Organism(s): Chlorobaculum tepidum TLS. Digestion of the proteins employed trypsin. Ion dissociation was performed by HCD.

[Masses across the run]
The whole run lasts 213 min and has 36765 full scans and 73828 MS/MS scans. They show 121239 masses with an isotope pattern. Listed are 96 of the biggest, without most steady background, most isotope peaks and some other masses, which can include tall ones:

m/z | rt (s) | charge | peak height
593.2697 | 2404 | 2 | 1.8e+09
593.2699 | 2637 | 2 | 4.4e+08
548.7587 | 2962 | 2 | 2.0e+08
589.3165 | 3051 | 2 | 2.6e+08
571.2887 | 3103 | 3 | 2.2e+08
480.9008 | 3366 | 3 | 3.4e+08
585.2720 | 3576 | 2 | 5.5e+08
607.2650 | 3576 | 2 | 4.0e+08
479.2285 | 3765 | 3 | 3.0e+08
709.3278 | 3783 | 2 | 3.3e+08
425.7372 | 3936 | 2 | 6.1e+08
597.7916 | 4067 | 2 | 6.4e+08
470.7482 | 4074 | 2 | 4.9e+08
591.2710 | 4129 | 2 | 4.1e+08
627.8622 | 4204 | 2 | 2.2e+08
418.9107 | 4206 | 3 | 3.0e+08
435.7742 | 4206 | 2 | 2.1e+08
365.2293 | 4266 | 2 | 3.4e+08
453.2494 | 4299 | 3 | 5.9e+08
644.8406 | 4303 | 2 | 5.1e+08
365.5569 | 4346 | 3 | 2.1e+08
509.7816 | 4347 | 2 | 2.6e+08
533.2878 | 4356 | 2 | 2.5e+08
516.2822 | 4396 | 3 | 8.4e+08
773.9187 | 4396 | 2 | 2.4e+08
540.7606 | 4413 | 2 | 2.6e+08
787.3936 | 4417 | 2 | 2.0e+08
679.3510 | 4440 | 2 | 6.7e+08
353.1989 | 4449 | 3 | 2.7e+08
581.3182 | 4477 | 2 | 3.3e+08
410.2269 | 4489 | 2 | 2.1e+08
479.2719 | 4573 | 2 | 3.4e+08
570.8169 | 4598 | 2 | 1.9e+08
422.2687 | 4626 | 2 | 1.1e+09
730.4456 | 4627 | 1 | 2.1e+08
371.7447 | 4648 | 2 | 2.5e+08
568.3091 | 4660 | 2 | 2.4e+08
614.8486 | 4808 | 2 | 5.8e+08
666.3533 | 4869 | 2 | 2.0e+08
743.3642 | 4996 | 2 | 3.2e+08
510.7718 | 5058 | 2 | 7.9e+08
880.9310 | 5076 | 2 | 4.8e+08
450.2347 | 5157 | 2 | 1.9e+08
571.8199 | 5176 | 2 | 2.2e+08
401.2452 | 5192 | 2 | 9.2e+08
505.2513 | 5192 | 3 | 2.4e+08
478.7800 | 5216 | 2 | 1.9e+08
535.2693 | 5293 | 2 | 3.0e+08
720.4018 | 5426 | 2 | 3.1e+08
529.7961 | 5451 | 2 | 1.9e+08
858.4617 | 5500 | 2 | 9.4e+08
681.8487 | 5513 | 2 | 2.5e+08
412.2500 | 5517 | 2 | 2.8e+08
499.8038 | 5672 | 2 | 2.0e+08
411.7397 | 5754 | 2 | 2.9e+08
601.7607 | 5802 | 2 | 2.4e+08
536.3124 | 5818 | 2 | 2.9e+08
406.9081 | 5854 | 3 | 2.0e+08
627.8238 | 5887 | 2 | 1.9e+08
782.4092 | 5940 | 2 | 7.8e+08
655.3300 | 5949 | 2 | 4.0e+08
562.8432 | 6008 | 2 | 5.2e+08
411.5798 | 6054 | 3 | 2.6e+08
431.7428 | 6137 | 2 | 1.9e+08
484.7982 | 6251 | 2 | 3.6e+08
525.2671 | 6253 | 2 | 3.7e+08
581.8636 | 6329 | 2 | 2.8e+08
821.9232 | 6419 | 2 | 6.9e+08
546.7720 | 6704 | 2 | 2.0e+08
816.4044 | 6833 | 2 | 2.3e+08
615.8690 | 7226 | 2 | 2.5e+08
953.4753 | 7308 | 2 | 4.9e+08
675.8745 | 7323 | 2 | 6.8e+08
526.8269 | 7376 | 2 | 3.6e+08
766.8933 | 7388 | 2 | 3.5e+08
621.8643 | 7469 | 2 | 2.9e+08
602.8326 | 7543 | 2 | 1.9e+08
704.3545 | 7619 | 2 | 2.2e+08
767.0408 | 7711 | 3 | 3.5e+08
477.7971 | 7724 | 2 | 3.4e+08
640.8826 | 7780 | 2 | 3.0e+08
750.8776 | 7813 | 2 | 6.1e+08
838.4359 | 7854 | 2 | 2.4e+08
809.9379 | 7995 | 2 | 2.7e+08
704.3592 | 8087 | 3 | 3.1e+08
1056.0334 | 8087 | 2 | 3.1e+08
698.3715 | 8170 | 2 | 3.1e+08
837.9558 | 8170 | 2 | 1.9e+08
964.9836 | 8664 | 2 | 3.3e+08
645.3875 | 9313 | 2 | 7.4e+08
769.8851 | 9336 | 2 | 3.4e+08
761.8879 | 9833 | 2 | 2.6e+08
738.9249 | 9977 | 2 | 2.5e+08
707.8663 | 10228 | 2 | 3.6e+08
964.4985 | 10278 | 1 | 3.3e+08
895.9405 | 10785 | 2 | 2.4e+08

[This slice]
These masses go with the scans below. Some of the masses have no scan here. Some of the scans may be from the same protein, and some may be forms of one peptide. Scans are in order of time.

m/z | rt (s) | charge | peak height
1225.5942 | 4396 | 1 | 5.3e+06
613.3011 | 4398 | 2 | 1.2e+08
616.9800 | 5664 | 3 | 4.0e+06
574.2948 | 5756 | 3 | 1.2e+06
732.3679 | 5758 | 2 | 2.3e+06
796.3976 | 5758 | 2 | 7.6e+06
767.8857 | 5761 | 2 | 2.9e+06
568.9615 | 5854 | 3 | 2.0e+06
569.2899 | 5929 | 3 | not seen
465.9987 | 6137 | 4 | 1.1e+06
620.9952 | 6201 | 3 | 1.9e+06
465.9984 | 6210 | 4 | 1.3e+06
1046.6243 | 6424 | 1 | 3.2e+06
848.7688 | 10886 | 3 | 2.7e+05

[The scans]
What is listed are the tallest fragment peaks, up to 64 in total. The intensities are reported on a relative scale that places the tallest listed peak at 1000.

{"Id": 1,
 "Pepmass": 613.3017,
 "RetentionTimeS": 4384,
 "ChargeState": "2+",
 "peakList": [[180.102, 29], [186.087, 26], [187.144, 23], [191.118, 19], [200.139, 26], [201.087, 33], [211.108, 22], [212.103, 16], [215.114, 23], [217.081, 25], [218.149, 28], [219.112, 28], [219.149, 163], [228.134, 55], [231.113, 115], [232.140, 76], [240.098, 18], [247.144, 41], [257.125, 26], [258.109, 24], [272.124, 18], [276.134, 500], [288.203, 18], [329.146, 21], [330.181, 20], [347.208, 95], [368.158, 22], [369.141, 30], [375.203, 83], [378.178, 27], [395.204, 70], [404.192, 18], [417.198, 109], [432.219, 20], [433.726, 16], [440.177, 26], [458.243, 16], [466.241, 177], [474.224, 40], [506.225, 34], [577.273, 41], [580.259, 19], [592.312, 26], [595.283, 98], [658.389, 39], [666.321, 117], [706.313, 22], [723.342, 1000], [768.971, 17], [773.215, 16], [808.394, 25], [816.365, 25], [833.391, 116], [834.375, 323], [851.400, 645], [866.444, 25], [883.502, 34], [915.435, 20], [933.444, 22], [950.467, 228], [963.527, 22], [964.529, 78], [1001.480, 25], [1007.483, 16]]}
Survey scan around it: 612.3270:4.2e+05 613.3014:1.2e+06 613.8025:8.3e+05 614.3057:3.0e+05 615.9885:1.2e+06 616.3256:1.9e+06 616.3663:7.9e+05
Match: GAFVQGAEAYGR
Confidence: almost certain
Also possible: none in contention
Peak assignments: 186.087 (int. QG), 191.118 (int. AF-CO), 200.139 (int. VQ-CO), 201.087 (int. AE), 215.114 (y2-NH3), 219.112 (int. AF), 219.149 (int. FV-CO), 228.134 (int. VQ), 232.140 (y2), 240.098 (int. GAE-H2O), 247.144 (int. FV), 257.125 (int. QGA), 258.109 (int. GAE), 272.124 (int. AEA), 276.134 (b3), 329.146 (int. GAEA), 347.208 (a4), 375.203 (b4), 378.178 (y3-NH3), 395.204 (y3), 417.198 (y8-H2O++), 466.241 (y4), 577.273 (y5-H2O), 595.283 (y5), 666.321 (y6), 706.313 (y7-NH3), 723.342 (y7), 833.391 (y8-H2O), 834.375 (y8-NH3), 851.400 (y8), 933.444 (y9-NH3), 950.467 (y9)

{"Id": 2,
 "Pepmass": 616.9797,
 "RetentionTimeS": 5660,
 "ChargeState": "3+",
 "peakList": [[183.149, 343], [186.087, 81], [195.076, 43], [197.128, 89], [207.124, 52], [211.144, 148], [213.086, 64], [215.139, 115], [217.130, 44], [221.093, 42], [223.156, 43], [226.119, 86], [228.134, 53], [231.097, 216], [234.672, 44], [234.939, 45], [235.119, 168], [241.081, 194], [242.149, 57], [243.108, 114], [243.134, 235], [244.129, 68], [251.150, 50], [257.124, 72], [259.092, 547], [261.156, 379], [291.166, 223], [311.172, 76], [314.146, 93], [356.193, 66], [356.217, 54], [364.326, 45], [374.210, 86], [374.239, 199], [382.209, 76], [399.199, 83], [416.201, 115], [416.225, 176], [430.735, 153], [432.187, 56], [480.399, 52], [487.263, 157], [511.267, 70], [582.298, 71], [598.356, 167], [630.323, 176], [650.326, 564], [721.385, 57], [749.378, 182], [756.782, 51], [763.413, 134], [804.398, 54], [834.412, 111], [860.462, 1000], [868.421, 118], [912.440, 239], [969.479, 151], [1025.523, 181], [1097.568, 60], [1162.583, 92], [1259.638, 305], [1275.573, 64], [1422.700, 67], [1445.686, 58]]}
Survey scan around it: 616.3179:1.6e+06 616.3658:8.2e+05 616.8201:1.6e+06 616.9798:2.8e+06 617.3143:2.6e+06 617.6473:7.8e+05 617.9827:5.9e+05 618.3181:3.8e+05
Match: LGANAYPHLYGGSSGLKGS
Confidence: almost certain
Also possible: none in contention
Peak assignments: 242.149 (b3), 243.108 (int. GAN), 257.124 (int. ANA), 291.166 (y3), 314.146 (int. GANA), 356.193 (b4), 511.267 (int. YPHL), 630.323 (y13++), 749.378 (y9), 804.398 (y16++), 868.421 (y18++), 912.440 (y10), 1025.523 (y11), 1162.583 (y12), 1259.638 (y13), 1422.700 (y14), 1445.686 (b15)

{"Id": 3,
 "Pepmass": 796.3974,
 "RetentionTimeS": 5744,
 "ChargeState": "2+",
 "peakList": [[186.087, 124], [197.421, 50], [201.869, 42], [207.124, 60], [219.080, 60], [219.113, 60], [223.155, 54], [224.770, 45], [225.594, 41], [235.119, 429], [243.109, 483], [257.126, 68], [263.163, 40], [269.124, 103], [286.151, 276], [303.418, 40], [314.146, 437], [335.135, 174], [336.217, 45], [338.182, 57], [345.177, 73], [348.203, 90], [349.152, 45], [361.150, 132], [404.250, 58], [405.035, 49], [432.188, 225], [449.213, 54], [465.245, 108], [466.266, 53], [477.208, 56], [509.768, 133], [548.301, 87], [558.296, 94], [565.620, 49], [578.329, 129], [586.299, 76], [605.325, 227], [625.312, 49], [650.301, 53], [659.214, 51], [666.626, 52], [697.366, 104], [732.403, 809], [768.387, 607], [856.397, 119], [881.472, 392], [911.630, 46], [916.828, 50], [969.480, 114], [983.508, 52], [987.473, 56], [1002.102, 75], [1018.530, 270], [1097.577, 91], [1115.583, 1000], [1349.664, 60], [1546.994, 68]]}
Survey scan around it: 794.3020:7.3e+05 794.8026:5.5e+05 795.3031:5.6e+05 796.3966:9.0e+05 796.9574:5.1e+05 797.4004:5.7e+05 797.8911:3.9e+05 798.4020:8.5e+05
Match: GANAYPHLYGGSSGLK
Confidence: almost certain
Also possible: none in contention
Peak assignments: 186.087 (int. AN), 207.124 (int. PH-CO), 235.119 (int. PH), 243.109 (b3), 257.126 (int. ANA), 286.151 (a4), 314.146 (b4), 345.177 (int. SSGL), 348.203 (int. PHL), 349.152 (int. NAY), 404.250 (y4), 449.213 (a5), 477.208 (b5), 509.768 (y10++), 548.301 (y6), 558.296 (y11++), 605.325 (y7), 625.312 (int. PHLYGG), 768.387 (y8), 881.472 (y9), 987.473 (b9), 1018.530 (y10), 1097.577 (y11-H2O), 1115.583 (y11)

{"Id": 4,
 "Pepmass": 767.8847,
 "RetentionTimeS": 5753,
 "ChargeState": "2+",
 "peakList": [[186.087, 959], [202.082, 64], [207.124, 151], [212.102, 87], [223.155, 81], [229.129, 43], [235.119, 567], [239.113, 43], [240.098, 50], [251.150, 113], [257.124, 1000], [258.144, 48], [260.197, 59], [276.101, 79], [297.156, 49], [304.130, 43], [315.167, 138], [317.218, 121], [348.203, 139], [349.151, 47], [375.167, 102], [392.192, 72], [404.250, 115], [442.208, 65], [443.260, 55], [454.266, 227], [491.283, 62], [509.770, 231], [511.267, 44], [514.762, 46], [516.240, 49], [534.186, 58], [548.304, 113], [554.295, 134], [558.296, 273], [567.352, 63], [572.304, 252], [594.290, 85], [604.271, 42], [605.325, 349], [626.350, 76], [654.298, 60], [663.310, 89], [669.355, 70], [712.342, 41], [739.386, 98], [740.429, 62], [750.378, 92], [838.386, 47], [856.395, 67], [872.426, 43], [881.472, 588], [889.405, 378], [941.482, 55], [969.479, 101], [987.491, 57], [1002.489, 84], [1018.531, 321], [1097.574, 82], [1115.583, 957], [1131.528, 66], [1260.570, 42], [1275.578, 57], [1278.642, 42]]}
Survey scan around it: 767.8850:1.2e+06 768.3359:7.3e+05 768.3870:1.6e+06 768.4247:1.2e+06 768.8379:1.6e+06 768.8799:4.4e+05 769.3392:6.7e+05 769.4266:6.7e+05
Against scan 3, the neutral mass is about 57.03 Da lighter. The peaks in common include scan 3's y4, y6, y7, y9, y10, y10++, y11 and y11++. Moved by the same mass: scan 3's b3 to 186.087 (b2 here), b4 to 257.124 (b3 here).
Match: ANAYPHLYGGSSGLK
Confidence: almost certain
Also possible: none in contention
Peak assignments: 186.087 (b2), 202.082 (int. GGS), 207.124 (int. PH-CO), 223.155 (int. HL-CO), 229.129 (a3), 235.119 (int. PH), 239.113 (b3-H2O), 240.098 (b3-NH3), 251.150 (int. HL), 257.124 (b3), 258.144 (int. SGL), 260.197 (y2), 317.218 (y3), 348.203 (int. PHL), 349.151 (int. NAY), 404.250 (y4), 491.283 (y5), 509.770 (y10++), 511.267 (int. YPHL), 548.304 (y6), 558.296 (y11++), 605.325 (y7), 654.298 (b6), 750.378 (y8-H2O), 881.472 (y9), 1018.531 (y10), 1097.574 (y11-H2O), 1115.583 (y11), 1131.528 (b11), 1275.578 (b13), 1278.642 (y12)

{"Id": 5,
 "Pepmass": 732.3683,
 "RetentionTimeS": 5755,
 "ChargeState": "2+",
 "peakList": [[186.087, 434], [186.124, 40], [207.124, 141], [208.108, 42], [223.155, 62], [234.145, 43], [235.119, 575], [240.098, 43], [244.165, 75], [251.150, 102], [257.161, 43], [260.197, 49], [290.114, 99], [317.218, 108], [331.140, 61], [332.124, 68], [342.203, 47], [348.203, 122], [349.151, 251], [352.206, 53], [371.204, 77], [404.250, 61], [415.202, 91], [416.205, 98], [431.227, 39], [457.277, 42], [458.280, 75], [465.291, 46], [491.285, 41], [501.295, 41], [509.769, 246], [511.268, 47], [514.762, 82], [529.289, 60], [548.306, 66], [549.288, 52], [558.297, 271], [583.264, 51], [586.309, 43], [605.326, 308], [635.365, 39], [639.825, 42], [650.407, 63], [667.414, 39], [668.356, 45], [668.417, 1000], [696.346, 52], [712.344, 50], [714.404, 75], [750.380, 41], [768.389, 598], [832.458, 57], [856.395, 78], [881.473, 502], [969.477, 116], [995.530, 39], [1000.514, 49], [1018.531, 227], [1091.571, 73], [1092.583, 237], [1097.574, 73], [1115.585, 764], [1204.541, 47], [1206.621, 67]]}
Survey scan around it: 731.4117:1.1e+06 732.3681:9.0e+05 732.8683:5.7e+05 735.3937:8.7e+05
Relative to scan 4, the neutral mass is about 71.03 Da lighter. Recurring here: that scan's y5, y6, y7, y9, y10, y10++, y11 and y11++. Moved by the same mass: that scan's b3 to 186.087 (b2 here), b6 to 583.264 (b5 here), b13 to 1204.541 (b12 here).
Match: NAYPHLYGGSSGLK
Confidence: almost certain
Also possible: none in contention
Peak assignments: 186.087 (b2), 207.124 (int. PH-CO), 223.155 (int. HL-CO), 235.119 (int. PH), 251.150 (int. HL), 260.197 (y2), 317.218 (y3), 331.140 (b3-H2O), 332.124 (b3-NH3), 348.203 (int. PHL), 349.151 (b3), 404.250 (y4), 491.285 (y5), 509.769 (y10++), 511.268 (int. YPHL), 548.306 (y6), 549.288 (y11-H2O++), 558.297 (y11++), 583.264 (b5), 605.326 (y7), 639.825 (y12++), 668.356 (a6), 696.346 (b6), 750.380 (y8-H2O), 768.389 (y8), 881.473 (y9), 1000.514 (y10-H2O), 1018.531 (y10), 1097.574 (y11-H2O), 1115.585 (y11), 1204.541 (b12)

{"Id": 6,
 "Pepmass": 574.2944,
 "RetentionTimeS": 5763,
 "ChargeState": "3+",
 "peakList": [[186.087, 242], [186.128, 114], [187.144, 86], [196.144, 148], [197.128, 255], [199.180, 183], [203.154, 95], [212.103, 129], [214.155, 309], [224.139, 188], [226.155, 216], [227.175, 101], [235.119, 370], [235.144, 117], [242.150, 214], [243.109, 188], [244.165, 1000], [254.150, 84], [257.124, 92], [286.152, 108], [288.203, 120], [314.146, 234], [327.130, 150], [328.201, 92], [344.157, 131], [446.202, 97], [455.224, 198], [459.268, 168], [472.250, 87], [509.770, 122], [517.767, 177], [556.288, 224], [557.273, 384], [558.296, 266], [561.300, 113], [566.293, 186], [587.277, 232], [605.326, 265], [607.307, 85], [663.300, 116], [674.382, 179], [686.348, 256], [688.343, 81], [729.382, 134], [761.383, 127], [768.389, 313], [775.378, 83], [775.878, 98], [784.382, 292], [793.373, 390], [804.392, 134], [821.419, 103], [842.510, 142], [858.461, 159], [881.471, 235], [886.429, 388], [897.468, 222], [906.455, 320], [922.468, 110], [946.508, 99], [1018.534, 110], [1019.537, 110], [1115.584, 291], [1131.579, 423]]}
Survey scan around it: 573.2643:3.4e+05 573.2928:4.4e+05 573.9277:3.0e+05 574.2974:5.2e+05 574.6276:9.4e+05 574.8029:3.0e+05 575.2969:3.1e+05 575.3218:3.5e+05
Against scan 2, this peptide measures about 128.06 Da lighter. Recurring here: scan 2's b3. Shifted by that mass, divided by the ion's charge: scan 2's y13 to 1131.579 (y11 here), y13++ to 566.293 (y11++ here), y18++ to 804.392 (y16++ here).
Match: LGANAYP[Oxidation]HLYGGSSGLK
Confidence: more likely than not
Also possible: LGANAYPH[Oxidation]LYGGSSGLK - less likely
Peak assignments, assuming the first: 214.155 (a3), 224.139 (b3-H2O), 242.150 (b3), 243.109 (int. GAN), 257.124 (int. ANA), 314.146 (int. GANA), 509.770 (y10++), 566.293 (y11++), 605.326 (y7), 768.389 (y8), 775.878 (y15++), 804.392 (y16++), 881.471 (y9), 1018.534 (y10), 1019.537 (y10 13C), 1131.579 (y11)

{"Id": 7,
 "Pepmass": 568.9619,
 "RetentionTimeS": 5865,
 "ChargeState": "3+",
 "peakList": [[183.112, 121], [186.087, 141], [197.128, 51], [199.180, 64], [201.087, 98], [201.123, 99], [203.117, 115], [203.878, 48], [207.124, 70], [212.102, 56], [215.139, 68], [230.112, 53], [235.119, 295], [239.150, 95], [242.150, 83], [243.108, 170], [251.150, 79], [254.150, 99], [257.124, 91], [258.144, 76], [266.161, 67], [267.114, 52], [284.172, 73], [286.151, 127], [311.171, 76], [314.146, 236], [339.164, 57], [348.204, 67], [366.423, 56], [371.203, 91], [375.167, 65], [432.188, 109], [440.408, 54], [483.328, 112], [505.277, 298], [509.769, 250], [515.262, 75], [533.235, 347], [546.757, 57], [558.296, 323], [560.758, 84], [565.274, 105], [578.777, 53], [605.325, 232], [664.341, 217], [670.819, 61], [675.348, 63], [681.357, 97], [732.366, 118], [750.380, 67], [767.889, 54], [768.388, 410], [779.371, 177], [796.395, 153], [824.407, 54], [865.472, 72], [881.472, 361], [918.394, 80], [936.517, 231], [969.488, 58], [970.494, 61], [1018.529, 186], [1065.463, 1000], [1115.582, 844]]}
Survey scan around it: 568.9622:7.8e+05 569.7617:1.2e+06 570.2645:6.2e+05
Relative to scan 3, this peptide measures about 113.08 Da heavier. The peaks in common include that scan's y7, y8, y9, y10, y10++, y11 and y11++.
Match: LGANAYPHLYGGSSGLK
Confidence: almost certain
Also possible: none in contention
Peak assignments: 242.150 (b3), 243.108 (int. GAN), 257.124 (int. ANA), 258.144 (int. SGL), 314.146 (int. GANA), 339.164 (b4-NH3), 348.204 (int. PHL), 509.769 (y10++), 558.296 (y11++), 605.325 (y7), 675.348 (y13++), 732.366 (y14++), 750.380 (y8-H2O), 767.889 (y15++), 768.388 (y8), 796.395 (y16++), 824.407 (b8), 881.472 (y9), 1018.529 (y10), 1115.582 (y11)

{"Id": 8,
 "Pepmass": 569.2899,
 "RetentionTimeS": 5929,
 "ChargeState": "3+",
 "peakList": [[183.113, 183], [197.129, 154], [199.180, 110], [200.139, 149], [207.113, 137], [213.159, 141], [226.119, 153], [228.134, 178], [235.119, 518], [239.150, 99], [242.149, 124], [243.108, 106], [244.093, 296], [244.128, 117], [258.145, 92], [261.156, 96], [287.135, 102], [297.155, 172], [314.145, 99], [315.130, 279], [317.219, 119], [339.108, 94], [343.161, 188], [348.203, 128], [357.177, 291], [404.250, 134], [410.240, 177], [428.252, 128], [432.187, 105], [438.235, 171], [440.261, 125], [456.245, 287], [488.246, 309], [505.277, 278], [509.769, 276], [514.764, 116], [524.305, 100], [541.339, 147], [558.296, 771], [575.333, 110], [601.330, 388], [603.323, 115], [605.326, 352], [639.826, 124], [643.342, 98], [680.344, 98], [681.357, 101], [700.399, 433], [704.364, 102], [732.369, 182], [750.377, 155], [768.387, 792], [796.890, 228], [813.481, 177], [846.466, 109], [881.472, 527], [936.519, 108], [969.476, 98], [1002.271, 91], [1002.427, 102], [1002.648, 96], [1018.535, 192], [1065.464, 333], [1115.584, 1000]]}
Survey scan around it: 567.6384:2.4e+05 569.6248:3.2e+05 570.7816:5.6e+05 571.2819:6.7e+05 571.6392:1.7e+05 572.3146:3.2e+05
Compared with scan 7, the neutral mass is about 0.98 Da heavier. Shared peaks include that scan's b3, y7, y8, y9, y10, y10++, y11 and y11++. Moved by the same mass, divided by the ion's charge: scan 7's y16++ to 796.890.
Match: LGAN[Deamidated]AYPHLYGGSSGLK
Confidence: highly likely
Also possible: none in contention
Peak assignments: 242.149 (b3), 244.093 (int. GAN[Deamidated]), 258.145 (int. SGL), 315.130 (int. GAN[Deamidated]A), 317.219 (y3), 348.203 (int. PHL), 357.177 (b4), 404.250 (y4), 509.769 (y10++), 558.296 (y11++), 605.326 (y7), 639.826 (y12++), 750.377 (y8-H2O), 768.387 (y8), 796.890 (y16++), 881.472 (y9), 1018.535 (y10), 1115.584 (y11)

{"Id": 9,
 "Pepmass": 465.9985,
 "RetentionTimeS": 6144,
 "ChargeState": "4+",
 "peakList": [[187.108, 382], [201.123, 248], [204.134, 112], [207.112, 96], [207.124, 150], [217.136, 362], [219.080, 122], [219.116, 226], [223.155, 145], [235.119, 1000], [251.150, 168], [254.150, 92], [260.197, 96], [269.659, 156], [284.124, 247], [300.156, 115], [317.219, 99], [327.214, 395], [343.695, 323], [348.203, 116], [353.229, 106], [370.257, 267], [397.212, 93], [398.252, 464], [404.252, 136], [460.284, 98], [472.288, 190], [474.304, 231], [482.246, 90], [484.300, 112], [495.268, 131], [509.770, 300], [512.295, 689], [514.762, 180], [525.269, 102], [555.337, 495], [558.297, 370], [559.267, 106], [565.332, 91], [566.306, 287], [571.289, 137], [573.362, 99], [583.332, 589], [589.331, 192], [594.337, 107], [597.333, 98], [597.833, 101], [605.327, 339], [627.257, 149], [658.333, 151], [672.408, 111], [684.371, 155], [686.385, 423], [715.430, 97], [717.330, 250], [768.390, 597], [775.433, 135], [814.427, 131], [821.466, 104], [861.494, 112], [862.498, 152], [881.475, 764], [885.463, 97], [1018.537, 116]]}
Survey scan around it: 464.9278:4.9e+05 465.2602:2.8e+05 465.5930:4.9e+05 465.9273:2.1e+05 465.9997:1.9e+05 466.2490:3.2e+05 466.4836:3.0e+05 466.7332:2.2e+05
Against scan 7, this peptide measures about 156.10 Da heavier. The peaks in common include that scan's y7, y8, y9, y10, y10++ and y11++. Moved by the same mass: scan 7's b3 to 398.252 (b4 here).
Match: RLGANAYPHLYGGSSGLK
Confidence: almost certain
Also possible: none in contention
Peak assignments: 260.197 (y2), 317.219 (y3), 327.214 (b3), 348.203 (int. PHL), 370.257 (a4), 398.252 (b4), 404.252 (y4), 482.246 (b9-NH3++), 484.300 (a5), 495.268 (b5-NH3), 509.770 (y10++), 512.295 (b5), 555.337 (a6), 558.297 (y11++), 566.306 (b6-NH3), 583.332 (b6), 605.327 (y7), 768.390 (y8), 881.475 (y9), 1018.537 (y10)

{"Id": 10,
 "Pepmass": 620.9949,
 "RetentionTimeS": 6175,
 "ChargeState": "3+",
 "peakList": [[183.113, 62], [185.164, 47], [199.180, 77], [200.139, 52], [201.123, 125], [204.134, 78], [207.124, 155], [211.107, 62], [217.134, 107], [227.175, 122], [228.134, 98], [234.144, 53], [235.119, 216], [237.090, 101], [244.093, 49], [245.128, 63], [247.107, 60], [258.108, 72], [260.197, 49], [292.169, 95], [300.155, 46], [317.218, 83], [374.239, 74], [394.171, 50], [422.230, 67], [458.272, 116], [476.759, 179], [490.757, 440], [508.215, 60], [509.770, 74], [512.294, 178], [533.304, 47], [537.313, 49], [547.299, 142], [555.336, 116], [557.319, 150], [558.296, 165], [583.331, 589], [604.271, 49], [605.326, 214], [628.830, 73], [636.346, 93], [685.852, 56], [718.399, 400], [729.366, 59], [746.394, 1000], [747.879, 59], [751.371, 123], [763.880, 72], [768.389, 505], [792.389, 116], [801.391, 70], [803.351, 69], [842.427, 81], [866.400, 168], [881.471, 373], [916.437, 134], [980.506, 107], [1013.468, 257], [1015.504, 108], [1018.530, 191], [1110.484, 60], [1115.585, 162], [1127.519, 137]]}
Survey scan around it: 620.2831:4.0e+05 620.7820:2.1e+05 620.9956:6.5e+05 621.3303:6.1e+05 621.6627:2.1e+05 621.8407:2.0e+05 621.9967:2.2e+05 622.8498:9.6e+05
The same neutral mass as scan 9, at another charge. Shared peaks include that scan's y2, y3, y7, y8, y9, y10, y10++ and y11++.
Match: RLGANAYPHLYGGSSGLK
Confidence: almost certain
Also possible: none in contention
Peak assignments: 207.124 (int. PH-CO), 235.119 (int. PH), 260.197 (y2), 292.169 (b6++), 317.218 (y3), 422.230 (b8++), 490.757 (b9++), 509.770 (y10++), 512.294 (b5), 547.299 (b10++), 555.336 (a6), 558.296 (y11++), 583.331 (b6), 605.326 (y7), 628.830 (b11++), 685.852 (b13++), 718.399 (a7), 729.366 (b14++), 746.394 (b7), 763.880 (b15-H2O++), 768.389 (y8), 792.389 (b16-H2O++), 801.391 (b16++), 881.471 (y9), 980.506 (b9), 1018.530 (y10), 1115.585 (y11)

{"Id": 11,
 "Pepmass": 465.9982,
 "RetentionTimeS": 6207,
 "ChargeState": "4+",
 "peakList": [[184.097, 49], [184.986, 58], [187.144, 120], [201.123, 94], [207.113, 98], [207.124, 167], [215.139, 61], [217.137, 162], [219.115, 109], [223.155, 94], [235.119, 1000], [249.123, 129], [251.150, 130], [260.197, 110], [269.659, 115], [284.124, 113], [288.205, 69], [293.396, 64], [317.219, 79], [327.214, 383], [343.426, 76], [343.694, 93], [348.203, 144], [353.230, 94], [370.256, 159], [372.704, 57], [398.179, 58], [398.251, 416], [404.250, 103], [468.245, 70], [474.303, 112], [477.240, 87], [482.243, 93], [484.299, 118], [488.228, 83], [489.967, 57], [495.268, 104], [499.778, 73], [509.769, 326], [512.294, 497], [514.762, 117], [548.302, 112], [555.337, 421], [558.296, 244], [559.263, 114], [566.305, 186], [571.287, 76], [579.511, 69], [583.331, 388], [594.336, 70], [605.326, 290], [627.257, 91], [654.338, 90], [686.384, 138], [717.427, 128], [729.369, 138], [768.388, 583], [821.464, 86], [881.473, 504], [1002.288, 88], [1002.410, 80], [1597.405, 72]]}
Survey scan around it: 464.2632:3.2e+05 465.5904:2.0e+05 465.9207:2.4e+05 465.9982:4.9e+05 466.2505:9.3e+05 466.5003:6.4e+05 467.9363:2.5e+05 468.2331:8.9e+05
Same neutral mass as scan 10, at another charge. The peaks in common include scan 10's b14++, y2, y3, y7, y8, y9, y10++ and y11++.
Match: RLGANAYPHLYGGSSGLK
Confidence: almost certain
Also possible: none in contention
Peak assignments: 207.124 (int. PH-CO), 223.155 (int. HL-CO), 235.119 (int. PH), 251.150 (int. HL), 260.197 (y2), 317.219 (y3), 327.214 (b3), 348.203 (int. PHL), 370.256 (a4), 398.179 (int. YPH), 398.251 (b4), 404.250 (y4), 482.243 (b9-NH3++), 484.299 (a5), 495.268 (b5-NH3), 509.769 (y10++), 512.294 (b5), 548.302 (y6), 555.337 (a6), 558.296 (y11++), 566.305 (b6-NH3), 583.331 (b6), 605.326 (y7), 729.369 (b14++), 768.388 (y8), 881.473 (y9)

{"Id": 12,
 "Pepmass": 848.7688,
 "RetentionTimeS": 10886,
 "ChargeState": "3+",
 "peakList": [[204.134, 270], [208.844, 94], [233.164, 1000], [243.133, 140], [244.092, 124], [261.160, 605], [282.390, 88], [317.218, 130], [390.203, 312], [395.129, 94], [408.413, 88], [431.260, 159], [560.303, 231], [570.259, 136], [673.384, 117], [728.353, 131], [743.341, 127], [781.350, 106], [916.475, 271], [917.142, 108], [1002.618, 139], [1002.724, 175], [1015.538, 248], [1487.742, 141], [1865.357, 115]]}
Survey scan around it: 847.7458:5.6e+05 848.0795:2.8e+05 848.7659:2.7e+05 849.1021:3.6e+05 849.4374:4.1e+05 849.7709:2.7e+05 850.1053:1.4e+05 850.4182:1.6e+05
Match: FLEVFIDGHWWVVGDALENIGK
Confidence: highly likely
Also possible: none in contention
Peak assignments: 204.134 (y2), 233.164 (a2), 243.133 (int. LE), 244.092 (int. EN), 261.160 (b2), 317.218 (y3), 390.203 (b3), 431.260 (y4), 560.303 (y5), 673.384 (y6), 916.475 (y9), 1015.538 (y10)

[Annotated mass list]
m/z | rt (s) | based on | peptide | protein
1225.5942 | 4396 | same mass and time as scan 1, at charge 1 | GAFVQGAEAYGR | csmE
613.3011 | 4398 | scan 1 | GAFVQGAEAYGR | csmE
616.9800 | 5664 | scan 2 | LGANAYPHLYGGSSGLKGS | csmE
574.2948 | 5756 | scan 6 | LGANAYP[Oxidation]HLYGGSSGLK (uncertain) | csmE, if the peptide is right
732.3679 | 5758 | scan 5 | NAYPHLYGGSSGLK | csmE
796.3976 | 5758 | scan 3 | GANAYPHLYGGSSGLK | csmE
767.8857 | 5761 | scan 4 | ANAYPHLYGGSSGLK | csmE
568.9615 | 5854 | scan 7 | LGANAYPHLYGGSSGLK | csmE
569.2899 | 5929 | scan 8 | LGAN[Deamidated]AYPHLYGGSSGLK | csmE
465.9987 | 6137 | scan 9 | RLGANAYPHLYGGSSGLK | csmE
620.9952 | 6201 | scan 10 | RLGANAYPHLYGGSSGLK | csmE
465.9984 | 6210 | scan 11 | RLGANAYPHLYGGSSGLK | csmE
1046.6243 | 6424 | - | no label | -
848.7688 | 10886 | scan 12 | FLEVFIDGHWWVVGDALENIGK | csmE

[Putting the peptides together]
- Scans 1, 2, 3, 4, 5, 7, 8, 9, 10, 11 and 12: 8 peptides of Chlorosome protein E (csmE, Q46386). These scans cover residues 6-39 and 43-62 of its 82 residues. Scan 6 may belong here too.